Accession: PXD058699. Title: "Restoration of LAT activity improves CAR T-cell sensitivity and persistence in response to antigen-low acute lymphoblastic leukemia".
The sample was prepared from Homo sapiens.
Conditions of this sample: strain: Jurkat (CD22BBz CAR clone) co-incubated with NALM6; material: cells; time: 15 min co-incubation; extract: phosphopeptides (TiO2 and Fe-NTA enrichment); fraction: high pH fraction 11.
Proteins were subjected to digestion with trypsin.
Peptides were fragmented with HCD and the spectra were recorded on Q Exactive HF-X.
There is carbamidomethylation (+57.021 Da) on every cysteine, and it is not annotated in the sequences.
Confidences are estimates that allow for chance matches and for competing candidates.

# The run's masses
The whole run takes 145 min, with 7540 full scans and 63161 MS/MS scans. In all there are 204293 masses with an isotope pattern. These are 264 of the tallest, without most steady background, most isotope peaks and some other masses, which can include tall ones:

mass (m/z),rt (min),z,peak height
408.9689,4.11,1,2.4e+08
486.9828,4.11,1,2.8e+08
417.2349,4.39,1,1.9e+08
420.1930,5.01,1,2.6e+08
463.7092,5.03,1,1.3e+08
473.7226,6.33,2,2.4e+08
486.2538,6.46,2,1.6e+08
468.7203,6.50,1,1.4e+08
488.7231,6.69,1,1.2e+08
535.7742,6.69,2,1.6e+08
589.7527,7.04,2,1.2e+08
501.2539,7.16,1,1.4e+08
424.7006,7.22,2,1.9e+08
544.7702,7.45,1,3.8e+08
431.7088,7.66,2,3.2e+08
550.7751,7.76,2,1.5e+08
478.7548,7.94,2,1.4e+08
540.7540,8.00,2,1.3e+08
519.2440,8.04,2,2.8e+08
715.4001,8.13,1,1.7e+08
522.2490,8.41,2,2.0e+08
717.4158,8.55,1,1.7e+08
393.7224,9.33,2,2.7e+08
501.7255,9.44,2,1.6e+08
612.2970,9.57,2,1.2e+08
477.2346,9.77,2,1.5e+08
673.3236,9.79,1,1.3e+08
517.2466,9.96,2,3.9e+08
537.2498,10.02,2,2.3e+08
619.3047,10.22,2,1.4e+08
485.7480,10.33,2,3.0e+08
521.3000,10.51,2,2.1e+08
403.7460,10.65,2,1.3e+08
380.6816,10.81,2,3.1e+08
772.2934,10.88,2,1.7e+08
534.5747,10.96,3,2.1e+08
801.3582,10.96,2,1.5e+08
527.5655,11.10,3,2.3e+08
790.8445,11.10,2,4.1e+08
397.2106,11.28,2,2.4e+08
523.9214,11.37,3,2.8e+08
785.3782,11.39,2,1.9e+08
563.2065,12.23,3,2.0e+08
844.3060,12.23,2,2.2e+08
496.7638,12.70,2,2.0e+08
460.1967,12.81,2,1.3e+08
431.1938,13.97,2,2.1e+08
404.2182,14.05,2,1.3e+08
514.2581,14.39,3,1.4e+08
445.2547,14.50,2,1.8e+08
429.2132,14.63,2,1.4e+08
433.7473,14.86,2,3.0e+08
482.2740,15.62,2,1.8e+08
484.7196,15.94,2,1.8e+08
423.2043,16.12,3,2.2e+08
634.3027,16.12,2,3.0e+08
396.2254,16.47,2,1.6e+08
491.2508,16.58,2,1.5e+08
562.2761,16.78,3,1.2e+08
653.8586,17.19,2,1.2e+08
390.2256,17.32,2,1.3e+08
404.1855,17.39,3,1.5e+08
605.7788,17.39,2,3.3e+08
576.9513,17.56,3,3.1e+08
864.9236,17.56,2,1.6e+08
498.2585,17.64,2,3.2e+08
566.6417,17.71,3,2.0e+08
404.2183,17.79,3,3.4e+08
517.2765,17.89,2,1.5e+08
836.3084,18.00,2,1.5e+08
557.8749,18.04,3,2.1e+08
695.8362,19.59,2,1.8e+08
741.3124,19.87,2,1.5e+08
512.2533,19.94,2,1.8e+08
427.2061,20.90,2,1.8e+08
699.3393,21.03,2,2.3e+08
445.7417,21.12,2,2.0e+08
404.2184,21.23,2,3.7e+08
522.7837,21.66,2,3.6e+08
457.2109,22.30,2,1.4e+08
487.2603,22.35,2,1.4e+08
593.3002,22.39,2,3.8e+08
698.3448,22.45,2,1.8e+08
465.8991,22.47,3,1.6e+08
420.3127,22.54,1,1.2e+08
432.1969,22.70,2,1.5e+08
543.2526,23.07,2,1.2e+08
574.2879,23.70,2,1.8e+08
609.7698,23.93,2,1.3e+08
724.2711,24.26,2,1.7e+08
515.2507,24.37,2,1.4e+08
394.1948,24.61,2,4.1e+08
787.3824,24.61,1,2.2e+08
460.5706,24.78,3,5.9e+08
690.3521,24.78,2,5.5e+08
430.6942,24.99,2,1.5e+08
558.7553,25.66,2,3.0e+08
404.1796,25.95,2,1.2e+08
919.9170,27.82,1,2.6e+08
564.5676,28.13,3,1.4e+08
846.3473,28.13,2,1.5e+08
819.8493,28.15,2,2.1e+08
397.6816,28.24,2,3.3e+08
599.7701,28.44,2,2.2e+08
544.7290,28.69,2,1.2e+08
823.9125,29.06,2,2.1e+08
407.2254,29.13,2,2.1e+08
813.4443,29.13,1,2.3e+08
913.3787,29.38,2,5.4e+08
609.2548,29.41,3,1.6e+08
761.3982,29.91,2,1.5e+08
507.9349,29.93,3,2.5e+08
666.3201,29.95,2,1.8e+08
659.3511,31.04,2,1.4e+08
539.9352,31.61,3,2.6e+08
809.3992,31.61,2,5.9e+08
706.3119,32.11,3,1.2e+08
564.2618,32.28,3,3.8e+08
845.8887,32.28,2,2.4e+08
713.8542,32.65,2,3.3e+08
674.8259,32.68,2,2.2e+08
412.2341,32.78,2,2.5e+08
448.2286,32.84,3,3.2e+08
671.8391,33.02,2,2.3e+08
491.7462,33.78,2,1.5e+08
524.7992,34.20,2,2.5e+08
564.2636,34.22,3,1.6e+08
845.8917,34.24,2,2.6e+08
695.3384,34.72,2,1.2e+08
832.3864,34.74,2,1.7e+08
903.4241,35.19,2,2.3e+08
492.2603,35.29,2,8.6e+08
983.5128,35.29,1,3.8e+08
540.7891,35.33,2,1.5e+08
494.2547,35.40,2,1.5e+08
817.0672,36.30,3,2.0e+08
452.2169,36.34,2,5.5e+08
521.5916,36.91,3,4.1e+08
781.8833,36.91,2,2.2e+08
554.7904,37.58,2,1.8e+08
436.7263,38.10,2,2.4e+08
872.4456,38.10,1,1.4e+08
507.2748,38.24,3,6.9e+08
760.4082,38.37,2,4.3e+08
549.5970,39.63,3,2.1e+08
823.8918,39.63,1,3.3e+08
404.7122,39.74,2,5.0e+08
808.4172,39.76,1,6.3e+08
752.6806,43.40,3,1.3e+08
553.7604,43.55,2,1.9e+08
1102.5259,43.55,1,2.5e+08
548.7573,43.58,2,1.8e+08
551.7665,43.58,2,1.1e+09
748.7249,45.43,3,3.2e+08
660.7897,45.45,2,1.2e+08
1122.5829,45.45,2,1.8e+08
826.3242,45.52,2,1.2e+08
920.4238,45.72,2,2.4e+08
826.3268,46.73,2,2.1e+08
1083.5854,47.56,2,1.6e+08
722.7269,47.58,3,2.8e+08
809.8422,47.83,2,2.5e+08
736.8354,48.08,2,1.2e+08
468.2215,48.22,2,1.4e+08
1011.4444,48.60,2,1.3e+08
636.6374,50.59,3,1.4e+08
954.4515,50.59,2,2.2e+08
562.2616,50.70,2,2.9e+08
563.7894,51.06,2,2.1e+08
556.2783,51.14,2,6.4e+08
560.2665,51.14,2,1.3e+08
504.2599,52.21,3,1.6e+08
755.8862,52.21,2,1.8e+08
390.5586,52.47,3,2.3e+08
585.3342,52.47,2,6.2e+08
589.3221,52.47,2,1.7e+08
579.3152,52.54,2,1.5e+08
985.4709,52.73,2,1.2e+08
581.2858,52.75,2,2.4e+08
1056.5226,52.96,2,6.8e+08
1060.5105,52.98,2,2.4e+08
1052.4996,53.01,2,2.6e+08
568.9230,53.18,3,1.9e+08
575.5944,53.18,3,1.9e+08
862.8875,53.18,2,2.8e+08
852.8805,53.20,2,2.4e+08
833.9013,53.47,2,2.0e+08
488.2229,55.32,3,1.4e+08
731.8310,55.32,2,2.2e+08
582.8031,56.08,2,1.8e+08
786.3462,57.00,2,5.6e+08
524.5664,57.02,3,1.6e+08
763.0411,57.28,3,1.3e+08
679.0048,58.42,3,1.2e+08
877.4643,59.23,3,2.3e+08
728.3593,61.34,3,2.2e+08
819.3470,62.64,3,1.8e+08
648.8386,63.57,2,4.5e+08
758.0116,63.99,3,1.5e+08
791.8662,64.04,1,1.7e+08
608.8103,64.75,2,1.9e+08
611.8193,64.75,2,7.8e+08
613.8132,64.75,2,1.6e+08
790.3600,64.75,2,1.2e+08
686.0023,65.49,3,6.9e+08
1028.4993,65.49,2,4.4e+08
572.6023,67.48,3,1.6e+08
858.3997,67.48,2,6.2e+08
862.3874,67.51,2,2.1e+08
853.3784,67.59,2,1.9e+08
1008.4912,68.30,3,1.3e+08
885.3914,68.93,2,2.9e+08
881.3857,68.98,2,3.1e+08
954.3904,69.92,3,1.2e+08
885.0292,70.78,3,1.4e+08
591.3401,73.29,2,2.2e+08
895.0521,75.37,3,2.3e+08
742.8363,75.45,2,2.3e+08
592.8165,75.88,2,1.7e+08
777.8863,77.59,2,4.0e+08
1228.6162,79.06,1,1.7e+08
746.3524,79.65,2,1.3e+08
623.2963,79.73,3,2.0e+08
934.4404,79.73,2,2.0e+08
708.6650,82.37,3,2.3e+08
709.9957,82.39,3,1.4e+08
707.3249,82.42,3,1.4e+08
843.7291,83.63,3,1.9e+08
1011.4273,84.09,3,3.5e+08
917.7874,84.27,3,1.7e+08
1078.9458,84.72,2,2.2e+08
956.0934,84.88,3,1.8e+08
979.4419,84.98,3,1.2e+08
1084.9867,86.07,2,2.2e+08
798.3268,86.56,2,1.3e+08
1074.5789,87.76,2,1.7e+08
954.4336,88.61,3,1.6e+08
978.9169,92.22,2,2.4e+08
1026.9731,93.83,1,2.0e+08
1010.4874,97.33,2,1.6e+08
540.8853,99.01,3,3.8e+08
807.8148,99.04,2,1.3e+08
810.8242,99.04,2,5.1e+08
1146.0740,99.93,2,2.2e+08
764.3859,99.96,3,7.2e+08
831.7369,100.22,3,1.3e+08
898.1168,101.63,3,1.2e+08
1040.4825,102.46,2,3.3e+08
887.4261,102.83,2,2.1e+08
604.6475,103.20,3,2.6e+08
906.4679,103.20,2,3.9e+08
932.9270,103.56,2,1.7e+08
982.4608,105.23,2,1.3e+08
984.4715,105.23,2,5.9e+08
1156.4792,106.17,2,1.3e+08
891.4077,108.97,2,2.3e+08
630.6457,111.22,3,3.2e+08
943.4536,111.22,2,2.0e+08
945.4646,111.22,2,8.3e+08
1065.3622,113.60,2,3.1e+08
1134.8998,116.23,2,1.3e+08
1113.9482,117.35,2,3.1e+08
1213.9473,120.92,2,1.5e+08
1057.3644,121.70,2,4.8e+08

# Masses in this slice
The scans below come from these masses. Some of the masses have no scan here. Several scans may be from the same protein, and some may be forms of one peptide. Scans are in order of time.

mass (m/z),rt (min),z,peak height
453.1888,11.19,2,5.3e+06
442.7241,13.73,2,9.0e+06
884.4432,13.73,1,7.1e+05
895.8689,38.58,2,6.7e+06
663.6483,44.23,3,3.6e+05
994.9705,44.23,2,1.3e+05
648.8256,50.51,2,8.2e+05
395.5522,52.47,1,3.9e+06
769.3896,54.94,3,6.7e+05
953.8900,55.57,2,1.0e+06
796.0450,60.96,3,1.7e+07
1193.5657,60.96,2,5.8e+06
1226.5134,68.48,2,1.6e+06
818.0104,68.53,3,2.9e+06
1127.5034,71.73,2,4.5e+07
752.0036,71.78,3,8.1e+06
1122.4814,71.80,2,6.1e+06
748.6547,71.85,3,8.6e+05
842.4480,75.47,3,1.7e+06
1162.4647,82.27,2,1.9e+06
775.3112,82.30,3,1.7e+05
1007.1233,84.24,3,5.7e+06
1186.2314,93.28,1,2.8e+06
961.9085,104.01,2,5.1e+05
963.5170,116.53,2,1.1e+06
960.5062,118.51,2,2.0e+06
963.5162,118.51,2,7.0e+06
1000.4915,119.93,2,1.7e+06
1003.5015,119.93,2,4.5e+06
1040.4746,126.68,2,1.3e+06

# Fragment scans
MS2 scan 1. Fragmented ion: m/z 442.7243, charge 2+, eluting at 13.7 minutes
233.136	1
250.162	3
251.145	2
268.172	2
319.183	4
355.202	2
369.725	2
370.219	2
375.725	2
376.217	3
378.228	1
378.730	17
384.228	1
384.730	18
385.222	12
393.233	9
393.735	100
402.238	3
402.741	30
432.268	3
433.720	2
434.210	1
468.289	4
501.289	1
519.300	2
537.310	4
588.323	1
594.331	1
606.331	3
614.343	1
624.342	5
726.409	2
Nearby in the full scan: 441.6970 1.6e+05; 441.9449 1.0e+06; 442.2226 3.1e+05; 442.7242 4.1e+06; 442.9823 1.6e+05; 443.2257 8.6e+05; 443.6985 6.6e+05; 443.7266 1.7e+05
ID: R(+6)SS(ph)LSSR(+6) - 95%
From: Nuclear pore complex protein Nup133 (NUP133, Q8WUM0) (or a close relative)
Annotated peaks: 393.735 is precursor-H3PO4²⁺; 624.342 is y6-H3PO4; 537.310 is y5-H3PO4; 468.289 is y4; 319.183 is b3-H3PO4; 606.331 is b6-H3PO4; 250.162 is b2; 432.268 is b4-H3PO4; 519.300 is b5-H3PO4; 355.202 is y3; 433.720 is precursor-H2O²⁺; 251.145 is y2-NH3; 268.172 is y2; 434.210 is precursor-NH3²⁺; 233.136 is b2-NH3

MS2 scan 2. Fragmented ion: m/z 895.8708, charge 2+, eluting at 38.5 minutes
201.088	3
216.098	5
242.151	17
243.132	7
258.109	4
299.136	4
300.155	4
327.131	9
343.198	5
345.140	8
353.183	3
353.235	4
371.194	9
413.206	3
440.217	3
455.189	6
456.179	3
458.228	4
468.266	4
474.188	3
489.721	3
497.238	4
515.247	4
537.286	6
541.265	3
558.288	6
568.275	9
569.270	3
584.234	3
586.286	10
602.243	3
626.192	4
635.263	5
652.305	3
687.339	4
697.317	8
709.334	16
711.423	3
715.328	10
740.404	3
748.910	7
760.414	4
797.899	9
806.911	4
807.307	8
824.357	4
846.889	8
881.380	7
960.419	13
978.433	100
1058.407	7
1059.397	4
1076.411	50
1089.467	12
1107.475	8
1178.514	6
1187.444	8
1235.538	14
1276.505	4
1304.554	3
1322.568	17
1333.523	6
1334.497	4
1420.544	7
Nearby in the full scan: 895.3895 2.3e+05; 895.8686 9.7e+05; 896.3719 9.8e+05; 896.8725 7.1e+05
ID: AGLESGAEPGDGDS(ph)DTTK(+4) - 98%
From: H/ACA ribonucleoprotein complex subunit DKC1 (DKC1, O60832)
Annotated peaks: 978.433 is y10-H3PO4; 1076.411 is y10; 242.151 is b3; 1322.568 is y14-H3PO4; 709.334 is y7-H3PO4; 1235.538 is y13-H3PO4; 586.286 is b7; 715.328 is b8; 568.275 is b7-H2O; 371.194 is b4; 327.131 is PGDG internal; 846.889 is precursor-H3PO4²⁺; 697.317 is b8-H2O; 1187.444 is y11-H2O; 345.140 is ESGA internal; 807.307 is y7; 1107.475 is y11-H3PO4; 1420.544 is y14; 1058.407 is y10-H2O; 881.380 is y9-H3PO4; 243.132 is LE internal; 1333.523 is y13; 1178.514 is y12-H3PO4; 558.288 is a7; 537.286 is y5-H3PO4; 343.198 is a4; 635.263 is y5; 216.098 is SGA internal; 353.235 is y3; 458.228 is b5; 515.247 is b6; 258.109 is GAE internal; 824.357 is y8-H3PO4; 300.155 is GLE internal; 1059.397 is y10-NH3; 687.339 is a8; 1276.505 is y12; 497.238 is b6-H2O; 468.266 is y4; 652.305 is y6-H3PO4; 353.183 is b4-H2O; 489.721 is y10-H3PO4²⁺; 440.217 is b5-H2O; 201.088 is AE internal

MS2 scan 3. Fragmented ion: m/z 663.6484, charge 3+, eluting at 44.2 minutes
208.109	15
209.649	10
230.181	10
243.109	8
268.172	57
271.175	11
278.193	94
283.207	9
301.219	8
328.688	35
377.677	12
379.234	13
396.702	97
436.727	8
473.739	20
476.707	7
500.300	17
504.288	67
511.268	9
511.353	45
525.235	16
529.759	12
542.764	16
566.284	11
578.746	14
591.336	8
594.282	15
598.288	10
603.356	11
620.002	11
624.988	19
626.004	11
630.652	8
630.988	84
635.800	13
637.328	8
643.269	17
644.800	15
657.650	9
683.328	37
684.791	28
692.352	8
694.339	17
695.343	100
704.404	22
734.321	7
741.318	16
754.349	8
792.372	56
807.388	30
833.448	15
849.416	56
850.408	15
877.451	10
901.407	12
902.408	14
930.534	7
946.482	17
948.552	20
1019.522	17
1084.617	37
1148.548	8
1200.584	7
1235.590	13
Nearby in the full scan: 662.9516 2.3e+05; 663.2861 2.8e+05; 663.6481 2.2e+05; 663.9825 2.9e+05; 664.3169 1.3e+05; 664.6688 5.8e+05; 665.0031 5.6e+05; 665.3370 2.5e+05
ID: R(+6)R(+6)FS(ph)DSEGEETVPEPR(+6) - 99%
From: Battenin (CLN3, Q13286)
Annotated peaks: 278.193 is y2; 630.988 is precursor-H3PO4³⁺; 504.288 is y4; 328.688 is b5-H3PO4²⁺; 807.388 is b14-H3PO4²⁺; 684.791 is b11-H2O²⁺; 704.404 is y6; 694.339 is b12-H3PO4²⁺; 1019.522 is y9; 643.269 is b10²⁺; 644.800 is b11-H3PO4²⁺; 594.282 is b10-H3PO4²⁺; 833.448 is y7; 578.746 is b9²⁺; 1235.590 is y11; 529.759 is b9-H3PO4²⁺; 377.677 is b5²⁺; 271.175 is b4-H3PO4²⁺; 603.356 is y5; 657.650 is precursor-H2O³⁺; 754.349 is b5; 436.727 is b7-H3PO4²⁺; 1148.548 is y10; 476.707 is b7-H2O²⁺; 734.321 is b12-H2O²⁺

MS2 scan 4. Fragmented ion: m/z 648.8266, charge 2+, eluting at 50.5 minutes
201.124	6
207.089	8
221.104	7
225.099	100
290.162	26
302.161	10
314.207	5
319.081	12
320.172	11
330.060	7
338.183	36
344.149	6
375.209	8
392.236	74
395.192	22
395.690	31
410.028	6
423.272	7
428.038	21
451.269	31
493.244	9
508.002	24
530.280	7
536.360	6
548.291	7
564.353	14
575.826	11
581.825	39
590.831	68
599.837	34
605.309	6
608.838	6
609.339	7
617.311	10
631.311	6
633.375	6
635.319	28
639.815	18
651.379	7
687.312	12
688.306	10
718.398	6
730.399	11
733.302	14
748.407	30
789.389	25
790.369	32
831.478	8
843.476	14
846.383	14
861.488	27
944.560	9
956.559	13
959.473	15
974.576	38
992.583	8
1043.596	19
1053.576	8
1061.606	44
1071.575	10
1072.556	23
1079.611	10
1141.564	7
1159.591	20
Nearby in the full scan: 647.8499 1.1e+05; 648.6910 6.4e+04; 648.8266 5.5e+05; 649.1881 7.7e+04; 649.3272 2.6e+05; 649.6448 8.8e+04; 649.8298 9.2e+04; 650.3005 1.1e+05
ID: HSLLLSSS(ph)PNR(+6) - 90%; HSLLLSS(ph)SPNR(+6) - 10%
The doubt is over which residue is modified.
From: Isoform 3 of PABIR family member 2 (PABIR2, Q7Z309-3) (or a close relative)
Annotated peaks for the first candidate: 225.099 is b2; 392.236 is y3; 1061.606 is y10-H3PO4; 974.576 is y9-H3PO4; 338.183 is b3; 599.837 is precursor-H3PO4²⁺; 451.269 is b4; 748.407 is y7-H3PO4; 635.319 is y6-H3PO4; 861.488 is y8-H3PO4; 1072.556 is y9; 1159.591 is y10; 639.815 is precursor-H2O²⁺; 959.473 is y8; 846.383 is y7; 564.353 is b5; 733.302 is y6; 320.172 is b3-H2O; 207.089 is b2-H2O; 375.209 is y3-NH3; 423.272 is a4; 548.291 is y5-H3PO4; 651.379 is b6; 1141.564 is y10-H2O; 536.360 is a5; 633.375 is b6-H2O; 201.124 is SL internal; 314.207 is SLL internal

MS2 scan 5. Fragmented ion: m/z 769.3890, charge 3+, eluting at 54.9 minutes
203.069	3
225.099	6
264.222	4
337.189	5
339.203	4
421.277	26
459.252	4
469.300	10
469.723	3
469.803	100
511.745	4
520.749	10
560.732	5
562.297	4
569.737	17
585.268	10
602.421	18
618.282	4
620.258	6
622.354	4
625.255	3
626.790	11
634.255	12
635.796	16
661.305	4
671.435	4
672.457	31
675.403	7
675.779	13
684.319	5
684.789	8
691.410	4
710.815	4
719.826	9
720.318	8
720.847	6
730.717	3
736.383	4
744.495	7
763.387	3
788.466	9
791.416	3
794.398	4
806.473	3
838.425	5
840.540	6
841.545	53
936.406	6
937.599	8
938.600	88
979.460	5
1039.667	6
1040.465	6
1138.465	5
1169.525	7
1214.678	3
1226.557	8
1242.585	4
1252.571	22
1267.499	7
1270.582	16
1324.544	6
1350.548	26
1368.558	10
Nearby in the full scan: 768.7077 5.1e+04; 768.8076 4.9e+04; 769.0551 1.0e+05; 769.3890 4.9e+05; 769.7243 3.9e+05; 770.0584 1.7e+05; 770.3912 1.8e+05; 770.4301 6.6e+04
ID: K(+4)R(+6)ES(ph)ESESDETPPAAPQLIK(+4) - 70%; K(+4)R(+6)ESES(ph)ESDETPPAAPQLIK(+4) - 15%
The doubt is over which residue is modified.
From: H/ACA ribonucleoprotein complex subunit DKC1 (DKC1, O60832)
Annotated peaks for the first candidate: 469.803 is y9²⁺; 938.600 is y9; 841.545 is y8; 1350.548 is b11-H2O; 421.277 is y8²⁺; 602.421 is y5; 569.737 is b9²⁺; 1270.582 is b11-H3PO4; 635.796 is b11-H3PO4²⁺; 675.779 is b11-H2O²⁺; 634.255 is b10²⁺; 1368.558 is b11; 585.268 is b10-H3PO4²⁺; 520.749 is b9-H3PO4²⁺; 684.789 is b11²⁺; 1169.525 is b10-H3PO4; 744.495 is y7; 1267.499 is b10; 936.406 is b7; 1138.465 is b9; 560.732 is b9-H2O²⁺; 337.189 is PPAA internal; 684.319 is b12-H3PO4²⁺; 838.425 is b7-H3PO4; 339.203 is PQL internal; 622.354 is b5-H3PO4; 562.297 is PPAAPQ internal; 264.222 is y2; 763.387 is precursor-H2O³⁺; 625.255 is b10-H2O²⁺; 203.069 is SD internal

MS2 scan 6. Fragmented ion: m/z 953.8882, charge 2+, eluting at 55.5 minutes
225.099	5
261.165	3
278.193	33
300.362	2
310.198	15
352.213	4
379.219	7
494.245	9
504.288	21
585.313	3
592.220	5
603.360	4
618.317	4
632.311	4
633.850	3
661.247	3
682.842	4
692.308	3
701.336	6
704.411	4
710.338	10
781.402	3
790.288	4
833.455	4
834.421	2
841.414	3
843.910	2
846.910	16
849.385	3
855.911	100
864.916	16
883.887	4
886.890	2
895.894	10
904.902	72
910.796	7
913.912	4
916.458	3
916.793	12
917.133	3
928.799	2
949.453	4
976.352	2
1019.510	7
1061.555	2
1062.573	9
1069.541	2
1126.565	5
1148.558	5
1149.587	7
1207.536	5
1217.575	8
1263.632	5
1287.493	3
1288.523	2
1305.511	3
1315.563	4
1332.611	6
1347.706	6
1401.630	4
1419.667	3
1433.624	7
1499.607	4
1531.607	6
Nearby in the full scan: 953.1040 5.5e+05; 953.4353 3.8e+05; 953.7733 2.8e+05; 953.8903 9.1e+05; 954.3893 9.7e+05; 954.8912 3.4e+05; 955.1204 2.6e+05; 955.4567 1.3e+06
Against scan 3, this peptide measures about 82.16 Da lighter. Shared peaks include scan 3's y2, y4, y5, y6, y7, y9 and y10.
ID: R(+6)FS(ph)DS(ph)EGEETVPEPR(+6) - 99%
From: Battenin (CLN3, Q13286)
Annotated peaks: 904.902 is precursor-H3PO4²⁺; 278.193 is y2; 504.288 is y4; 310.198 is b2; 494.245 is b4-H3PO4; 1217.575 is y11-H3PO4; 1019.510 is y9; 379.219 is b3-H3PO4; 1332.611 is y12-H3PO4; 1531.607 is b13-H3PO4; 592.220 is b4; 1148.558 is y10; 603.360 is y5; 1499.607 is y13-H3PO4; 833.455 is y7; 704.411 is y6; 1315.563 is y11; 790.288 is b6-H3PO4; 661.247 is b5-H3PO4; 261.165 is y2-NH3; 1305.511 is b11-H3PO4; 976.352 is b8-H3PO4

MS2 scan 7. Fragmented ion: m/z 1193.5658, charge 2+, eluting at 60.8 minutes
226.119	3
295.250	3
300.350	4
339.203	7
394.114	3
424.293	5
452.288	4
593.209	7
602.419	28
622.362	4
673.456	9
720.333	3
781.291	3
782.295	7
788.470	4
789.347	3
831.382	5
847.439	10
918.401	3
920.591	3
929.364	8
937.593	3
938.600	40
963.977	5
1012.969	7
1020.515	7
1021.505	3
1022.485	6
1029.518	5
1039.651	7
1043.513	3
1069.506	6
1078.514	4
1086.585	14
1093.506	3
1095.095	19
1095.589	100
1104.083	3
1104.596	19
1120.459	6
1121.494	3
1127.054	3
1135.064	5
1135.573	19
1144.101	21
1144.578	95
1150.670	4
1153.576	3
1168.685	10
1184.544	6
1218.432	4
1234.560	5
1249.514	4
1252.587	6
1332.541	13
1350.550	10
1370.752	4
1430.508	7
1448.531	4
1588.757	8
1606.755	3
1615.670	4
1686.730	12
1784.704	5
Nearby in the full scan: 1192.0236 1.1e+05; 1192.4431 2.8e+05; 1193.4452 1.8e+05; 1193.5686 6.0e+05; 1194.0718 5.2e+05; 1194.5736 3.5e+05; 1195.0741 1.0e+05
ID: K(+4)R(+6)ES(ph)ES(ph)ESDETPPAAPQLIK(+4) - 98%
From: H/ACA ribonucleoprotein complex subunit DKC1 (DKC1, O60832)
Annotated peaks: 1144.578 is precursor-H3PO4²⁺; 938.600 is y9; 602.419 is y5; 1686.730 is b15-H3PO4; 1350.550 is b11-H3PO4; 1168.685 is y11; 673.456 is y6; 1039.651 is y10; 1430.508 is b11-H2O; 1012.969 is b18-H3PO4²⁺; 339.203 is PQL internal; 1069.506 is b19-H3PO4²⁺; 1120.459 is b9-H3PO4; 424.293 is b3; 1784.704 is b15; 452.288 is PQLI internal; 1078.514 is y19-H3PO4²⁺; 1249.514 is b10-H3PO4; 1370.752 is y13; 622.362 is b5-H3PO4; 1448.531 is b11; 1150.670 is y11-H2O; 1218.432 is b9; 295.250 is b2; 918.401 is b7-H3PO4; 789.347 is b6-H3PO4; 720.333 is b5; 226.119 is PQ internal

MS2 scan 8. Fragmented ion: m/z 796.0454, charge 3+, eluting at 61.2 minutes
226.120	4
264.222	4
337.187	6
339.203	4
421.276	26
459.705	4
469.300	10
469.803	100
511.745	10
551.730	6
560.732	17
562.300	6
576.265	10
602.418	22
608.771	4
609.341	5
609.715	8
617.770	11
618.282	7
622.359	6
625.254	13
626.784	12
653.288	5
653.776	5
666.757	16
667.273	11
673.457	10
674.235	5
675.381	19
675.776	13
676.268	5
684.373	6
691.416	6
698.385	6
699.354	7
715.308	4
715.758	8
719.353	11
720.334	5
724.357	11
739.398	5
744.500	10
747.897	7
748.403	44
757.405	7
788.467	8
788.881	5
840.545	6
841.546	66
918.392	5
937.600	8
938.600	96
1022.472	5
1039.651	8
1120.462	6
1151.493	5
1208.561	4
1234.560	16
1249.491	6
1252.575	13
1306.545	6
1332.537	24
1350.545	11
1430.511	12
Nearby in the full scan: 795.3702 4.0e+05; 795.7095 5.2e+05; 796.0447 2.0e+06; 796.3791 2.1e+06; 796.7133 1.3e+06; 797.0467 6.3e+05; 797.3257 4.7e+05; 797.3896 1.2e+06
The same neutral mass as scan 7, at another charge and at about the same time. The peaks in common include scan 7's b5, y5, y6, y9 and y10.
ID: K(+4)R(+6)ES(ph)ES(ph)ESDETPPAAPQLIK(+4) - 90%; K(+4)R(+6)ES(ph)ESES(ph)DETPPAAPQLIK(+4) - 10%
The doubt is over which residue is modified.
From: H/ACA ribonucleoprotein complex subunit DKC1 (DKC1, O60832)
Annotated peaks for the first candidate: 469.803 is y9²⁺; 938.600 is y9; 841.546 is y8; 421.276 is y8²⁺; 602.418 is y5; 560.732 is b9-H3PO4²⁺; 675.776 is b11-H3PO4²⁺; 625.254 is b10-H3PO4²⁺; 1430.511 is b11-H2O; 1350.545 is b11-H3PO4; 744.500 is y7; 673.457 is y6; 1039.651 is y10; 715.758 is b11-H2O²⁺; 609.715 is b9²⁺; 337.187 is PPAA internal; 622.359 is b5-H3PO4; 1249.491 is b10-H3PO4; 1120.462 is b9-H3PO4; 562.300 is PPAAPQ internal; 674.235 is b10²⁺; 720.334 is b5; 918.392 is b7-H3PO4; 459.705 is b7-H3PO4²⁺; 339.203 is PQL internal; 264.222 is y2; 226.120 is PQ internal

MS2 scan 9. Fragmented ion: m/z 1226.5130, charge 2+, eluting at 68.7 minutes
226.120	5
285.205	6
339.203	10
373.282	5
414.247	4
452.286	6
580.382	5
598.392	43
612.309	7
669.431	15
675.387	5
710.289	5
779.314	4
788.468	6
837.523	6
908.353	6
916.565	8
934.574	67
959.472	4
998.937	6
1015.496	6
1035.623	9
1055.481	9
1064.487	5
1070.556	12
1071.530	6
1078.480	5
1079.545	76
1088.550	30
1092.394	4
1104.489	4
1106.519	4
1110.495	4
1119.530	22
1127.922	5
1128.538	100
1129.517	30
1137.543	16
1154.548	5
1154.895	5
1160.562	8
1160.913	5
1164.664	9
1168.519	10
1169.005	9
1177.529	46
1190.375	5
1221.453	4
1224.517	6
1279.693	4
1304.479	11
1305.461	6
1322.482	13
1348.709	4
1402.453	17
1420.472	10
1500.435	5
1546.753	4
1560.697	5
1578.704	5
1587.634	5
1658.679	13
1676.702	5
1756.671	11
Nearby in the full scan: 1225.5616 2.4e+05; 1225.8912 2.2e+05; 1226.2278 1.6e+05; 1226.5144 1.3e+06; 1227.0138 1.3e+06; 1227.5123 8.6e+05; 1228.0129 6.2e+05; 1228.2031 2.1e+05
ID: KRES(ph)ES(ph)ES(ph)DETPPAAPQLIK - 95%
From: H/ACA ribonucleoprotein complex subunit DKC1 (DKC1, O60832)
Annotated peaks: 934.574 is y9; 1177.529 is precursor-H3PO4²⁺; 598.392 is y5; 669.431 is y6; 339.203 is PQL internal; 1420.472 is b11-H3PO4; 1035.623 is y10; 1164.664 is y11; 612.309 is b5-H3PO4; 908.353 is b7-H3PO4; 452.286 is PQLI internal; 837.523 is y8; 285.205 is b2; 1500.435 is b11-H2O; 373.282 is y3; 710.289 is b5; 1190.375 is b9-H3PO4; 414.247 is b3; 1279.693 is y12; 1348.709 is y13-H3PO4; 779.314 is b6-H3PO4

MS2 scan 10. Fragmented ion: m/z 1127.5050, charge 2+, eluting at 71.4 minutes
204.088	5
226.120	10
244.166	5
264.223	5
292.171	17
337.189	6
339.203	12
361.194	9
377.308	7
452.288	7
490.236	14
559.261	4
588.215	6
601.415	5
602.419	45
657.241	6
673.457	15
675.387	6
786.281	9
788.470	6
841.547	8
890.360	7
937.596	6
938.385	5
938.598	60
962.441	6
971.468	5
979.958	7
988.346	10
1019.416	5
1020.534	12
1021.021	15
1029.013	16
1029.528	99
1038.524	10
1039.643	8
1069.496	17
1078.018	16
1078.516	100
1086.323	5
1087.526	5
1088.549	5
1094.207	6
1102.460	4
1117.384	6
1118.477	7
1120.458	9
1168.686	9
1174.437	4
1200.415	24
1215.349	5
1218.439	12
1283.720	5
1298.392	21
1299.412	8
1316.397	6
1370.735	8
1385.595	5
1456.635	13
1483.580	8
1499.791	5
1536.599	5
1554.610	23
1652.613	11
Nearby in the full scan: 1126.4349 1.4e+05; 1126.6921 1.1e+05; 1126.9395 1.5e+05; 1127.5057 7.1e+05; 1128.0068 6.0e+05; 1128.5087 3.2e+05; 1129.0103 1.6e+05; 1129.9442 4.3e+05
Against scan 8, this peptide measures about 132.12 Da lighter. The peaks in common include that scan's y2, y5, y6, y8, y9 and y10. Shifted by that mass: that scan's b5 to 588.215 (b4 here).
ID: R(+6)ES(ph)ES(ph)ESDETPPAAPQLIK(+4) - 99%
From: H/ACA ribonucleoprotein complex subunit DKC1 (DKC1, O60832)
Annotated peaks: 1078.516 is precursor-H3PO4²⁺; 938.598 is y9; 602.419 is y5; 1554.610 is b14-H3PO4; 1298.392 is b10-H2O; 292.171 is b2; 673.457 is y6; 490.236 is b4-H3PO4; 339.203 is PQL internal; 1218.439 is b10-H3PO4; 1652.613 is b14; 988.346 is b8-H3PO4; 226.120 is PQ internal; 361.194 is b3-H3PO4; 1168.686 is y11; 786.281 is b6-H3PO4; 841.547 is y8; 1039.643 is y10; 1370.735 is y13; 1483.580 is b13-H3PO4; 890.360 is b16-H3PO4²⁺; 377.308 is y3; 452.288 is PQLI internal; 1118.477 is precursor-H2O²⁺; 657.241 is b5-H3PO4; 588.215 is b4; 1316.397 is b10; 337.189 is PPAA internal; 1117.384 is b9-H3PO4; 1086.323 is b8; 1215.349 is b9; 1499.791 is y14; 264.223 is y2; 1283.720 is y12

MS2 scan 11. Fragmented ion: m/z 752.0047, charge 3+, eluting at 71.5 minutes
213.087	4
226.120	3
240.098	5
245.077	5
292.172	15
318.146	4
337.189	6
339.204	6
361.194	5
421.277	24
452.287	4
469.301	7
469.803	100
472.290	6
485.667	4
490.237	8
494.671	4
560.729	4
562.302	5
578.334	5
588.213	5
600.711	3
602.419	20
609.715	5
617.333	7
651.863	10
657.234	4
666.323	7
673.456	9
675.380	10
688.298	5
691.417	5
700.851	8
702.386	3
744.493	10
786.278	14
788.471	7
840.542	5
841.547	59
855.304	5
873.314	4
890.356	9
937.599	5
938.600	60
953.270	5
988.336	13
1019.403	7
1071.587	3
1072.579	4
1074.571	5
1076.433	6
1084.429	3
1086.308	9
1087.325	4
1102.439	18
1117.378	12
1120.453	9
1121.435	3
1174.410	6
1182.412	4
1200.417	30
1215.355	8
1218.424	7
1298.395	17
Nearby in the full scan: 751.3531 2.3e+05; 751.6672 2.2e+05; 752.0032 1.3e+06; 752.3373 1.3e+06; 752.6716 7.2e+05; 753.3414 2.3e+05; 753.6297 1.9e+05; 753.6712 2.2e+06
Same neutral mass as scan 10, in a different charge state and at about the same time. The peaks in common include scan 10's b2, b4, b8, b9, y5, y6, y8 and y9.
ID: R(+6)ES(ph)ES(ph)ESDETPPAAPQLIK(+4) - 98%
From: H/ACA ribonucleoprotein complex subunit DKC1 (DKC1, O60832)
Annotated peaks: 469.803 is y9²⁺; 938.600 is y9; 841.547 is y8; 421.277 is y8²⁺; 602.419 is y5; 1298.395 is b10-H2O; 292.172 is b2; 786.278 is b6-H3PO4; 988.336 is b8-H3PO4; 1117.378 is b9-H3PO4; 744.493 is y7; 673.456 is y6; 1086.308 is b8; 890.356 is b16-H3PO4²⁺; 490.237 is b4-H3PO4; 1215.355 is b9; 1218.424 is b10-H3PO4; 339.204 is PQL internal; 337.189 is PPAA internal; 361.194 is b3-H3PO4; 562.302 is PPAAPQ internal; 609.715 is b10-H3PO4²⁺; 578.334 is PAAPQL internal; 245.077 is DE internal; 588.213 is b4; 953.270 is b7-H2O; 494.671 is b8-H3PO4²⁺; 657.234 is b5-H3PO4; 873.314 is b7-H3PO4; 452.287 is PQLI internal; 226.120 is PQ internal

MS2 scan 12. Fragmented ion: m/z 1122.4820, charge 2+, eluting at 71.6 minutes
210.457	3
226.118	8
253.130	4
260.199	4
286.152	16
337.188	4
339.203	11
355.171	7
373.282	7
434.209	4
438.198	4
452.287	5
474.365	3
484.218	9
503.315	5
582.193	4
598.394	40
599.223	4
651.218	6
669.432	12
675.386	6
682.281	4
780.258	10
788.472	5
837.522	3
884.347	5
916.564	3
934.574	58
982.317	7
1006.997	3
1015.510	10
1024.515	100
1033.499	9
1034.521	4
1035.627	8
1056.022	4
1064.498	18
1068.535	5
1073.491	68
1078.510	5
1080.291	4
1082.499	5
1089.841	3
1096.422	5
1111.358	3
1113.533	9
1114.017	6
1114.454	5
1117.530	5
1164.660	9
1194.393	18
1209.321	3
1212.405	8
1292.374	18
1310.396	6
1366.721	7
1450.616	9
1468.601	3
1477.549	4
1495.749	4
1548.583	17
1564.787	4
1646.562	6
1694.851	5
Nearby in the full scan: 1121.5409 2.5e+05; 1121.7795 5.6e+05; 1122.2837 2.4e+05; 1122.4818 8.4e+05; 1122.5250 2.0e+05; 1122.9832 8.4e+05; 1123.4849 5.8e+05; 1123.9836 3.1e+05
Compared with scan 9, the neutral mass is about 208.06 Da lighter. Shared peaks include scan 9's y3, y5, y6, y8, y9, y10 and y11.
ID: RES(ph)ES(ph)ESDETPPAAPQLIK - 99%
From: H/ACA ribonucleoprotein complex subunit DKC1 (DKC1, O60832)
Annotated peaks: 1073.491 is precursor-H3PO4²⁺; 934.574 is y9; 598.394 is y5; 1292.374 is b10-H2O; 1548.583 is b14-H3PO4; 286.152 is b2; 669.432 is y6; 339.203 is PQL internal; 780.258 is b6-H3PO4; 1164.660 is y11; 484.218 is b4-H3PO4; 226.118 is PQ internal; 1212.405 is b10-H3PO4; 1035.627 is y10; 1366.721 is y13; 373.282 is y3; 355.171 is b3-H3PO4; 982.317 is b8-H3PO4; 1646.562 is b14; 651.218 is b5-H3PO4; 1310.396 is b10; 452.287 is PQLI internal; 1495.749 is y14; 1477.549 is b13-H3PO4; 1080.291 is b8; 582.193 is b4; 1564.787 is y15-H3PO4; 337.188 is PPAA internal; 260.199 is y2; 837.522 is y8; 1111.358 is b9-H3PO4; 1209.321 is b9

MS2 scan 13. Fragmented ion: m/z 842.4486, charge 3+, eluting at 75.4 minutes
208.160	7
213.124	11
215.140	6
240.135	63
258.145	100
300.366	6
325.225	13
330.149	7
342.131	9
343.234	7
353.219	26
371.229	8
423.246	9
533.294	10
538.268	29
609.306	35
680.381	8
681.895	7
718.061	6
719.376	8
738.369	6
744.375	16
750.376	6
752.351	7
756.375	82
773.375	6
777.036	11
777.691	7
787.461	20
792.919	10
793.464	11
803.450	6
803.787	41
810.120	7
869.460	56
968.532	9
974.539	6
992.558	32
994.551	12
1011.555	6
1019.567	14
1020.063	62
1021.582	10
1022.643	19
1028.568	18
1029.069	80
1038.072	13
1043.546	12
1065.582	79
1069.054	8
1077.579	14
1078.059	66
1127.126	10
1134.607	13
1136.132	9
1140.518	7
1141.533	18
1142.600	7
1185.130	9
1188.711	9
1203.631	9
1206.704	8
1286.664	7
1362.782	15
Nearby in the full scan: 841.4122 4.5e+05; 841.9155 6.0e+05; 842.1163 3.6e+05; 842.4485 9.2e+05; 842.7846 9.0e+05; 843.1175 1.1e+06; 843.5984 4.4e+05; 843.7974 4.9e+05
ID: GVTIPYR(+6)PK(+4)PSSS(ph)PVIFAGGQDR(+6) - 55%; GVTIPYR(+6)PK(+4)PS(ph)SSPVIFAGGQDR(+6) - 30%; GVTIPYR(+6)PK(+4)PSS(ph)SPVIFAGGQDR(+6) - 15%
The doubt is over which residue is modified.
From: Poly(rC)-binding protein 2 (PCBP2, Q15366)
Annotated peaks for the first candidate: 258.145 is b3; 756.375 is y7; 1029.069 is y19-H3PO4²⁺; 1065.582 is y10; 1078.059 is y19²⁺; 240.135 is b3-H2O; 869.460 is y8; 609.306 is y6; 538.268 is y5; 353.219 is b4-H2O; 1022.643 is b9; 1362.782 is b13-H3PO4; 1134.607 is y20²⁺; 994.551 is b18²⁺; 793.464 is b7; 533.294 is y10²⁺; 1185.130 is y21²⁺; 1188.711 is b11-H2O; 1136.132 is y21-H3PO4²⁺; 968.532 is y9; 423.246 is PYR(+6) internal; 1069.054 is y19-H2O²⁺; 371.229 is b4; 343.234 is a4; 681.895 is b13-H3PO4²⁺; 752.351 is y14²⁺; 215.140 is TI internal; 738.369 is y7-H2O

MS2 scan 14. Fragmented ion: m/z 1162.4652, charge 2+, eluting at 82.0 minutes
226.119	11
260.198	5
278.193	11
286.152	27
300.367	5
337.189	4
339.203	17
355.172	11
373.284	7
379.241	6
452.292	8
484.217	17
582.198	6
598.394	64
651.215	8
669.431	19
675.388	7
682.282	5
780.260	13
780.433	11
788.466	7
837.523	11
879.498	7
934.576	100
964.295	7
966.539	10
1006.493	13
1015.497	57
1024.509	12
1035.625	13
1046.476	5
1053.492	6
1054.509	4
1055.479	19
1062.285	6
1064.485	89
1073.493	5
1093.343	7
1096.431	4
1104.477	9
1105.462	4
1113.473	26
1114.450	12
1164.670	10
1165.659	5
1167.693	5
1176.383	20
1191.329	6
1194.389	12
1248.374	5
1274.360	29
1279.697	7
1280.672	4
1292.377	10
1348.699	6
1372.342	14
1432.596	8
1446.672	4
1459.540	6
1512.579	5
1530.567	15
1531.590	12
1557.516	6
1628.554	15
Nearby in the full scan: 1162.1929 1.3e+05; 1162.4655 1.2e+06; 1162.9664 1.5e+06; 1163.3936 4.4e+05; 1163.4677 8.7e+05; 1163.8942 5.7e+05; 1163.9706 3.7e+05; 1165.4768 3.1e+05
Against scan 12, this peptide measures about 79.97 Da heavier. Recurring here: that scan's y2, y3, y5, y6, y8, y9, y10 and y11.
ID: RES(ph)ES(ph)ES(ph)DETPPAAPQLIK - 98%
From: H/ACA ribonucleoprotein complex subunit DKC1 (DKC1, O60832)
Annotated peaks: 934.576 is y9; 598.394 is y5; 286.152 is b2; 1113.473 is precursor-H3PO4²⁺; 669.431 is y6; 484.217 is b4-H3PO4; 339.203 is PQL internal; 1628.554 is b14-H3PO4; 1372.342 is b10-H2O; 1035.625 is y10; 780.260 is b6-H3PO4; 837.523 is y8; 355.172 is b3-H3PO4; 226.119 is PQ internal; 1292.377 is b10-H3PO4; 1164.670 is y11; 452.292 is PQLI internal; 651.215 is b5-H3PO4; 1279.697 is y12; 373.284 is y3; 1062.285 is b8-H3PO4; 1557.516 is b13-H3PO4; 582.198 is b4; 1191.329 is b9-H3PO4; 260.198 is y2; 337.189 is PPAA internal

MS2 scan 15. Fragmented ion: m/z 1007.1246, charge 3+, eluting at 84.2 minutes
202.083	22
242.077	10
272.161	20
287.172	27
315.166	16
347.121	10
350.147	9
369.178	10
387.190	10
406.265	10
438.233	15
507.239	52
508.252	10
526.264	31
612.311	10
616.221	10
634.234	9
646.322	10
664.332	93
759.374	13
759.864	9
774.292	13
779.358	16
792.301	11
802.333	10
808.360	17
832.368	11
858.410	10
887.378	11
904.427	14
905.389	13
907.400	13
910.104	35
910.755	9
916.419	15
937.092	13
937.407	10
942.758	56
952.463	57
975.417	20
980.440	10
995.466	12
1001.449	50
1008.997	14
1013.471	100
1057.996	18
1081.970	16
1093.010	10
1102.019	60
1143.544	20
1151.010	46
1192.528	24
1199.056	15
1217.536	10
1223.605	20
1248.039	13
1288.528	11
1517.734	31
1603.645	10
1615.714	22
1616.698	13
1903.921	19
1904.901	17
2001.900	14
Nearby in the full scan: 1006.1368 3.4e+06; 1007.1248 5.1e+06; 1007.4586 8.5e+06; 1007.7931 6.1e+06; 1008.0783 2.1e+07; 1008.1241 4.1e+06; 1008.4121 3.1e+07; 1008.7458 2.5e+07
ID: no reliable match

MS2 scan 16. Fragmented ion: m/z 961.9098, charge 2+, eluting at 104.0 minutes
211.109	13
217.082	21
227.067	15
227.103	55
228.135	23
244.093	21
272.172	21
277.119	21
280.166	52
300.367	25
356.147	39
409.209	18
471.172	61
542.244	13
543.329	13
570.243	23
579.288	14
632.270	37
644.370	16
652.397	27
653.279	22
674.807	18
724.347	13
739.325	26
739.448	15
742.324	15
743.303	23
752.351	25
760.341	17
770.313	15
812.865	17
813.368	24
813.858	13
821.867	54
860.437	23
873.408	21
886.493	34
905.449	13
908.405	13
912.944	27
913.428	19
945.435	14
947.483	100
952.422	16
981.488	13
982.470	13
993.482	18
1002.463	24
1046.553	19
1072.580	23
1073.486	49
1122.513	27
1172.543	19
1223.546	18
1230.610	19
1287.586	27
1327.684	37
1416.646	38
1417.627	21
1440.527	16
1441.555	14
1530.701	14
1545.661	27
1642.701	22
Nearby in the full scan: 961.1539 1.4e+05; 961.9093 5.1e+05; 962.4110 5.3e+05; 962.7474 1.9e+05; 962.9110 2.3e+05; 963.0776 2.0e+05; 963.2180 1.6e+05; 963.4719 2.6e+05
ID: S(ph)LPEEDVAEIQHAEEF - 99%
From: H/ACA ribonucleoprotein complex subunit DKC1 (DKC1, O60832)
Annotated peaks: 471.172 is PEED internal; 821.867 is y14²⁺; 280.166 is b3-H3PO4; 1073.486 is y9; 356.147 is PEE internal; 1416.646 is y12; 632.270 is y5; 1287.586 is y11; 1545.661 is y13; 752.351 is b7-H3PO4; 813.368 is y14-H2O²⁺ 13C; 1002.463 is y8; 570.243 is PEEDV internal; 743.303 is y6-NH3; 653.279 is b6-H3PO4; 1642.701 is y14; 277.119 is y2-H2O; 873.408 is y7; 1172.543 is y10; 409.209 is b4-H3PO4; 812.865 is y14-H2O²⁺; 760.341 is y6; 952.422 is b9-H3PO4; 742.324 is y6-H2O; 1530.701 is b14-H3PO4

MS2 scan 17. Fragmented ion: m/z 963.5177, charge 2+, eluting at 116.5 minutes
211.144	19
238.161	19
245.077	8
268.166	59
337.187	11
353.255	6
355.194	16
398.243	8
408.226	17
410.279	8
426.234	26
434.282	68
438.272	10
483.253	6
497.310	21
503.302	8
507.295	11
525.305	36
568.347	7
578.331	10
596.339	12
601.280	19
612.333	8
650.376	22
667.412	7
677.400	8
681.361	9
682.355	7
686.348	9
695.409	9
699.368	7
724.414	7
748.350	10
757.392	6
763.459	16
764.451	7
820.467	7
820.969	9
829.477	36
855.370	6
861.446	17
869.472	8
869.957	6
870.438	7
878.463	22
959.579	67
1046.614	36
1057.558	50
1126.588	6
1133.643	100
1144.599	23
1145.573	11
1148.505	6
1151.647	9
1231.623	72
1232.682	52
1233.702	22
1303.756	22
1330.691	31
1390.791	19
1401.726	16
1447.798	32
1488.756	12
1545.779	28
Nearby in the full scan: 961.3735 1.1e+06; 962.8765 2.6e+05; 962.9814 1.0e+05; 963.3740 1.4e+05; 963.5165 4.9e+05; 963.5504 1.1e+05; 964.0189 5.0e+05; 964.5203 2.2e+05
ID: GLPLGSAVSSPVLFS(ph)PVGR(+6) - 99%
From: Nuclear pore complex protein Nup133 (NUP133, Q8WUM0)
Annotated peaks: 1133.643 is y11-H3PO4; 1231.623 is y11; 434.282 is y4; 959.579 is y9-H3PO4; 268.166 is b3; 1057.558 is y9; 1046.614 is y10-H3PO4; 525.305 is b6; 829.477 is y17-H3PO4²⁺; 1447.798 is y15-H3PO4; 1330.691 is y12; 1545.779 is y15; 426.234 is PLGSA internal; 1303.756 is y13-H3PO4; 878.463 is y17²⁺; 650.376 is y6-H3PO4; 497.310 is a6; 1390.791 is y14-H3PO4; 211.144 is LP internal; 238.161 is y2; 601.280 is y5; 763.459 is y7-H3PO4; 1401.726 is y13; 1488.756 is y14; 596.339 is b7; 507.295 is b6-H2O; 578.331 is b7-H2O; 438.272 is b5; 748.350 is y6; 695.409 is b8; 410.279 is a5; 869.472 is b10; 677.400 is b8-H2O; 503.302 is y5-H3PO4; 568.347 is a7; 667.412 is a8; 869.957 is y17-NH3²⁺; 1126.588 is y10-H2O

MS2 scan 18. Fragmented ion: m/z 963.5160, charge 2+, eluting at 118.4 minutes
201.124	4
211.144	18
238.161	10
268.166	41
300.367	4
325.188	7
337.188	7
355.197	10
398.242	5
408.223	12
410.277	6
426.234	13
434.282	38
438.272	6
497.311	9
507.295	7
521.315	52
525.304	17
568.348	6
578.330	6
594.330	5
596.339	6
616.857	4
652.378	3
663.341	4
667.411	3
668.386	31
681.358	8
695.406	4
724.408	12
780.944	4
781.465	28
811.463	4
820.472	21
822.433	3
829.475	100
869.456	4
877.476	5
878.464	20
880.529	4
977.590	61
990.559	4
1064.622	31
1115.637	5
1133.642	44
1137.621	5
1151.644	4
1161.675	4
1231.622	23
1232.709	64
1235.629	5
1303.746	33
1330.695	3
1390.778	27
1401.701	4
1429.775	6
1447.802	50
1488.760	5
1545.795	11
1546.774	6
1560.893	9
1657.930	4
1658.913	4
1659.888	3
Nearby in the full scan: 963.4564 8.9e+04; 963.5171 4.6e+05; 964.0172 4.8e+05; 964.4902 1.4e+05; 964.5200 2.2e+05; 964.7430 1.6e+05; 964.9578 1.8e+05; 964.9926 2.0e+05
Same precursor as scan 17, but 2 min later. A modification may sit on another residue here, which would move the fragments between the two sites. Recurring here: that scan's b7, b8, y2, y4, y11, y12, y14 and y17²⁺.
ID: GLPLGSAVS(ph)SPVLFSPVGR(+6) - 98%
From: Nuclear pore complex protein Nup133 (NUP133, Q8WUM0)
Annotated peaks: 829.475 is y17-H3PO4²⁺; 1232.709 is y12-H3PO4; 977.590 is y9; 521.315 is y5; 1447.802 is y15-H3PO4; 1133.642 is y11-H3PO4; 268.166 is b3; 434.282 is y4; 1303.746 is y13-H3PO4; 668.386 is y6; 1064.622 is y10; 781.465 is y7; 1390.778 is y14-H3PO4; 1231.622 is y11; 878.464 is y17²⁺; 211.144 is LP internal; 525.304 is b6; 426.234 is PLGSA internal; 724.408 is y15-H3PO4²⁺; 355.197 is PLGS internal; 238.161 is y2; 1560.893 is y16-H3PO4; 497.311 is a6; 507.295 is b6-H2O; 438.272 is b5; 596.339 is b7; 568.348 is a7; 410.277 is a5; 578.330 is b7-H2O; 1488.760 is y14; 695.406 is b8; 869.456 is y17-H2O²⁺; 780.944 is y16-H3PO4²⁺; 880.529 is y8; 1657.930 is y17-H3PO4; 616.857 is y12-H3PO4²⁺; 667.411 is a8; 652.378 is y13-H3PO4²⁺; 1330.695 is y12

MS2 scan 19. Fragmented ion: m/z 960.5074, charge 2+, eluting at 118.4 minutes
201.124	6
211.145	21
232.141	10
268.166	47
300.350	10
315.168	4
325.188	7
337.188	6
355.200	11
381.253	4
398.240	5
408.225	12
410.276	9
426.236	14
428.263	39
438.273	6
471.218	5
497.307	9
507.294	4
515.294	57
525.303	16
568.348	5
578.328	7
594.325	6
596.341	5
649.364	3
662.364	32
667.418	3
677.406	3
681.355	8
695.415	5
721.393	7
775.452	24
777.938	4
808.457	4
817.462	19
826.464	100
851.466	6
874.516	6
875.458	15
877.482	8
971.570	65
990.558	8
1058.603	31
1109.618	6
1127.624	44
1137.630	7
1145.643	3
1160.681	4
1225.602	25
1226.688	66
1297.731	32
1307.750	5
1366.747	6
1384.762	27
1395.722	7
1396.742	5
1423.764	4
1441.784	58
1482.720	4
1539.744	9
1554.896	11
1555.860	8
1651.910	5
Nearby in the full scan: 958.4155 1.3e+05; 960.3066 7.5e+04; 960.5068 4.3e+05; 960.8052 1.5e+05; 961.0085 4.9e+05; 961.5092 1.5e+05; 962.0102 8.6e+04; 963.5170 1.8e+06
Relative to scan 18, the neutral mass is about 6.02 Da lighter. Recurring here: scan 18's b3, b5, b6, b7 and b8. Shifted by that mass: scan 18's y2 to 232.141, y4 to 428.263, y5 to 515.294, y6 to 662.364, y7 to 775.452.
ID: GLPLGSAVS(ph)SPVLFSPVGR - 98%
From: Nuclear pore complex protein Nup133 (NUP133, Q8WUM0)
Annotated peaks: 826.464 is y17-H3PO4²⁺; 1226.688 is y12-H3PO4; 971.570 is y9; 1441.784 is y15-H3PO4; 515.294 is y5; 268.166 is b3; 1127.624 is y11-H3PO4; 428.263 is y4; 1297.731 is y13-H3PO4; 662.364 is y6; 1058.603 is y10; 1384.762 is y14-H3PO4; 1225.602 is y11; 775.452 is y7; 211.145 is LP internal; 525.303 is b6; 875.458 is y17²⁺; 426.236 is PLGSA internal; 355.200 is PLGS internal; 232.141 is y2; 410.276 is a5; 497.307 is a6; 721.393 is y15-H3PO4²⁺; 578.328 is b7-H2O; 438.273 is b5; 851.466 is b10-H3PO4; 874.516 is y8; 596.341 is b7; 695.415 is b8; 1651.910 is y17-H3PO4; 1307.750 is b14-H3PO4; 568.348 is a7; 777.938 is y16-H3PO4²⁺; 507.294 is b6-H2O; 1160.681 is b13-H3PO4; 315.168 is GSAV internal; 381.253 is b4; 677.406 is b8-H2O; 667.418 is a8; 649.364 is y13-H3PO4²⁺

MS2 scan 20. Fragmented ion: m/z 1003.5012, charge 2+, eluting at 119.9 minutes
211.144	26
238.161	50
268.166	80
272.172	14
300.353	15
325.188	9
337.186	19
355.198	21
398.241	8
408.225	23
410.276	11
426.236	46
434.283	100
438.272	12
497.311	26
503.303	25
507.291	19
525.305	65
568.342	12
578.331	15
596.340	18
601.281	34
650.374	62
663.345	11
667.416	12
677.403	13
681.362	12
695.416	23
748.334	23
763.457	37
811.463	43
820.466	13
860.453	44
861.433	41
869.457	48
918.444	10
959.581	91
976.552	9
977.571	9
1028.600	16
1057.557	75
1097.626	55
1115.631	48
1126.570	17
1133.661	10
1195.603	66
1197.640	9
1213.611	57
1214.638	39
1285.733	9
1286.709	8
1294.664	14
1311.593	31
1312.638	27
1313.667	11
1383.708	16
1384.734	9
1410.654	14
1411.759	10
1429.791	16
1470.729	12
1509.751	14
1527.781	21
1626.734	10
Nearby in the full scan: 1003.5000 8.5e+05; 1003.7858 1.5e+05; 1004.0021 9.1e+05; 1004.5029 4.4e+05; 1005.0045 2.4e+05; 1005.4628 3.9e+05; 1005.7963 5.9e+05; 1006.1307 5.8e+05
Against scan 17, the neutral mass is about 79.97 Da heavier. Recurring here: scan 17's b5, b6, b7, b8, y2, y4, y5 and y9. Shifted by that mass, divided by the ion's charge: that scan's y11 to 1311.593, y12 to 1410.654, y17²⁺ to 918.444.
ID: GLPLGSAVSS(ph)PVLFS(ph)PVGR(+6) - 98%
From: Nuclear pore complex protein Nup133 (NUP133, Q8WUM0)
Annotated peaks: 434.283 is y4; 959.581 is y9-H3PO4; 268.166 is b3; 1057.557 is y9; 525.305 is b6; 650.374 is y6-H3PO4; 1213.611 is y11-H3PO4; 238.161 is y2; 869.457 is y17-H3PO4²⁺; 426.236 is PLGSA internal; 861.433 is y7; 763.457 is y7-H3PO4; 601.281 is y5; 1311.593 is y11; 497.311 is a6; 211.144 is LP internal; 503.303 is y5-H3PO4; 695.416 is b8; 355.198 is PLGS internal; 1527.781 is y15-H3PO4; 507.291 is b6-H2O; 596.340 is b7; 1126.570 is y10-H3PO4; 1383.708 is y13-H3PO4; 578.331 is b7-H2O; 1410.654 is y12; 677.403 is b8-H2O; 568.342 is a7; 667.416 is a8; 438.272 is b5; 410.276 is a5; 918.444 is y17²⁺

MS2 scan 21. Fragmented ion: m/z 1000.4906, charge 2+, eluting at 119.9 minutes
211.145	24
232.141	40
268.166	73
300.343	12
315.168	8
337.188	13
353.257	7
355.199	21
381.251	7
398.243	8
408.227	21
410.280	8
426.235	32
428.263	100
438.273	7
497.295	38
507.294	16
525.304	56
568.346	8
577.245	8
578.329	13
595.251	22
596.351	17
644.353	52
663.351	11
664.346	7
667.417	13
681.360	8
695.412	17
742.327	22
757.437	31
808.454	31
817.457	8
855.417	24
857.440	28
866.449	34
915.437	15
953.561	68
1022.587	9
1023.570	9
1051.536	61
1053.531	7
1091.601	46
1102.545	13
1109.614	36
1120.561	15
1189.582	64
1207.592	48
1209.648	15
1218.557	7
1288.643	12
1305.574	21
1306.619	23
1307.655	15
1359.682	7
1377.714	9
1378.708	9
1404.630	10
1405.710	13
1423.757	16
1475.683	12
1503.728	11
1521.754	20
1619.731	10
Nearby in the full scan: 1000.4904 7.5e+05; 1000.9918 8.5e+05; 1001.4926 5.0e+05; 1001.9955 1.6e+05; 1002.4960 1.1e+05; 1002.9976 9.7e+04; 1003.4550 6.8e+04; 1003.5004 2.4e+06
Compared with scan 19, this peptide measures about 79.97 Da heavier. The peaks in common include that scan's b3, b4, b5, b6, b8, y2 and y4. Shifted by that mass, divided by the ion's charge: scan 19's y6 to 742.327, y7 to 855.417, y9 to 1051.536, y11 to 1305.574, y17²⁺ to 915.437.
ID: GLPLGSAVSS(ph)PVLFS(ph)PVGR - 98%
From: Nuclear pore complex protein Nup133 (NUP133, Q8WUM0)
Annotated peaks: 428.263 is y4; 268.166 is b3; 953.561 is y9-H3PO4; 1051.536 is y9; 525.304 is b6; 644.353 is y6-H3PO4; 1207.592 is y11-H3PO4; 232.141 is y2; 866.449 is y17-H3PO4²⁺; 426.235 is PLGSA internal; 757.437 is y7-H3PO4; 855.417 is y7; 211.145 is LP internal; 742.327 is y6; 355.199 is PLGS internal; 1305.574 is y11; 1521.754 is y15-H3PO4; 695.412 is b8; 507.294 is b6-H2O; 1120.561 is y10-H3PO4; 915.437 is y17²⁺; 578.329 is b7-H2O; 1405.710 is b14; 667.417 is a8; 1475.683 is y13; 1619.731 is y15; 1404.630 is y12; 1378.708 is y13-H3PO4 13C; 1377.714 is y13-H3PO4; 315.168 is GSAV internal; 410.280 is a5; 577.245 is y5-H2O; 438.273 is b5; 353.257 is a4; 381.251 is b4

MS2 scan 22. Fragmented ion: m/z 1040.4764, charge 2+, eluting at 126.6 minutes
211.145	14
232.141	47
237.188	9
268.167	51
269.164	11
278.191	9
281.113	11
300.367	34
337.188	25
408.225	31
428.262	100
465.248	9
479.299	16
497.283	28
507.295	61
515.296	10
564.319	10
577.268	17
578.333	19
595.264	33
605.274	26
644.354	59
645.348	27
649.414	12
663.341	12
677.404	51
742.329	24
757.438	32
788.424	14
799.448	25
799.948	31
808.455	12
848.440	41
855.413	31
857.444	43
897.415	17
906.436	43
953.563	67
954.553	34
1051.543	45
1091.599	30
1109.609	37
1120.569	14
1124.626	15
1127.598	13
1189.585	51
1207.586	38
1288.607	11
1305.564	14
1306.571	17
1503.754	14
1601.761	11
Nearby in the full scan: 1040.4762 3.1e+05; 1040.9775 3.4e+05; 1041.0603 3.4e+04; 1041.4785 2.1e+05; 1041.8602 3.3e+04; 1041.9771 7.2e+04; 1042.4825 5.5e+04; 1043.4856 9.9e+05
Against scan 21, the neutral mass is about 79.97 Da heavier. Shared peaks include scan 21's b3, y2, y4, y6, y7, y9 and y11. Shifted by that mass: scan 21's b6 to 605.274.
ID: GLPLGS(ph)AVSS(ph)PVLFS(ph)PVGR - 98%
From: Nuclear pore complex protein Nup133 (NUP133, Q8WUM0)
Annotated peaks: 428.262 is y4; 953.563 is y9-H3PO4; 507.295 is b6-H3PO4; 644.354 is y6-H3PO4; 268.167 is b3; 677.404 is b8-H3PO4; 232.141 is y2; 1051.543 is y9; 906.436 is y17-H3PO4²⁺; 1207.586 is y11-H3PO4; 595.264 is y5; 757.438 is y7-H3PO4; 855.413 is y7; 497.283 is y5-H3PO4; 605.274 is b6; 742.329 is y6; 578.333 is b7-H3PO4; 1306.571 is y11 13C; 211.145 is LP internal; 1120.569 is y10-H3PO4; 1305.564 is y11

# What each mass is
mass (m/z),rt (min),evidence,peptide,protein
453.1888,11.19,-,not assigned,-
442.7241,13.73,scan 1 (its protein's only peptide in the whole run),R(+6)SS(ph)LSSR(+6),NUP133 (or a close relative) (rests on one peptide)
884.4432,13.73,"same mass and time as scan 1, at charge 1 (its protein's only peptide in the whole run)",R(+6)SS(ph)LSSR(+6),NUP133 (or a close relative) (rests on one peptide)
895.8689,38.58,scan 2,AGLESGAEPGDGDS(ph)DTTK(+4),DKC1
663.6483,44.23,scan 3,R(+6)R(+6)FS(ph)DSEGEETVPEPR(+6),CLN3
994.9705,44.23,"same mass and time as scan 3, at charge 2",R(+6)R(+6)FS(ph)DSEGEETVPEPR(+6),CLN3
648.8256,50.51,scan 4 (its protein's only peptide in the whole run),HSLLLSSS(ph)PNR(+6) (site uncertain),PABIR2 (or a close relative) (rests on one peptide)
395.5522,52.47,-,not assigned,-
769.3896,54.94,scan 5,K(+4)R(+6)ES(ph)ESESDETPPAAPQLIK(+4) (site uncertain),DKC1
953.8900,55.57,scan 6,R(+6)FS(ph)DS(ph)EGEETVPEPR(+6),CLN3
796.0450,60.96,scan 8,K(+4)R(+6)ES(ph)ES(ph)ESDETPPAAPQLIK(+4) (site uncertain),DKC1
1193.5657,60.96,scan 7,K(+4)R(+6)ES(ph)ES(ph)ESDETPPAAPQLIK(+4),DKC1
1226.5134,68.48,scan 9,KRES(ph)ES(ph)ES(ph)DETPPAAPQLIK,DKC1
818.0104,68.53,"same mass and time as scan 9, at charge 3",KRES(ph)ES(ph)ES(ph)DETPPAAPQLIK,DKC1
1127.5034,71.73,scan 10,R(+6)ES(ph)ES(ph)ESDETPPAAPQLIK(+4),DKC1
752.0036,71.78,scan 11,R(+6)ES(ph)ES(ph)ESDETPPAAPQLIK(+4),DKC1
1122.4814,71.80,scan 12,RES(ph)ES(ph)ESDETPPAAPQLIK,DKC1
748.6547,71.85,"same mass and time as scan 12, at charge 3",RES(ph)ES(ph)ESDETPPAAPQLIK,DKC1
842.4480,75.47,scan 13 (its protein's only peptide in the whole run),GVTIPYR(+6)PK(+4)PSSS(ph)PVIFAGGQDR(+6) (site uncertain),PCBP2 (rests on one peptide)
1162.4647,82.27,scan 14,RES(ph)ES(ph)ES(ph)DETPPAAPQLIK,DKC1
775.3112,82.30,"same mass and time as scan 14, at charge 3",RES(ph)ES(ph)ES(ph)DETPPAAPQLIK,DKC1
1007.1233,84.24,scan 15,not assigned,-
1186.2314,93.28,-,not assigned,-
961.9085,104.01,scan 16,S(ph)LPEEDVAEIQHAEEF,DKC1
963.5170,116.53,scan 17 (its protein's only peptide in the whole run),GLPLGSAVSSPVLFS(ph)PVGR(+6),NUP133 (rests on one peptide)
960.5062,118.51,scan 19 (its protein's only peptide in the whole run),GLPLGSAVS(ph)SPVLFSPVGR,NUP133 (rests on one peptide)
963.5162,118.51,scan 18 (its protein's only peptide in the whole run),GLPLGSAVS(ph)SPVLFSPVGR(+6),NUP133 (rests on one peptide)
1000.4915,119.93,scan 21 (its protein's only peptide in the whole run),GLPLGSAVSS(ph)PVLFS(ph)PVGR,NUP133 (rests on one peptide)
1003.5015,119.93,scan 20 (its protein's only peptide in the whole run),GLPLGSAVSS(ph)PVLFS(ph)PVGR(+6),NUP133 (rests on one peptide)
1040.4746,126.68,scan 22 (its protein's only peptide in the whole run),GLPLGS(ph)AVSS(ph)PVLFS(ph)PVGR,NUP133 (rests on one peptide)

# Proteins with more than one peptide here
- Scans 1, 17, 18, 19, 20, 21 and 22: 2 peptides of Nuclear pore complex protein Nup133 (NUP133, Q8WUM0). These scans cover residues 36-61 of its 1156 residues. 1 of the peptides could also come from a close relative.
- Scans 2, 5, 7, 8, 9, 10, 11, 12, 14 and 16: 4 peptides of H/ACA ribonucleoprotein complex subunit DKC1 (DKC1, O60832). These scans cover residues 21-36, 448-467 and 481-498 of its 514 residues.
- Scans 3 and 6: 2 peptides of Battenin (CLN3, Q13286). These scans cover residues 9-24 of its 438 residues.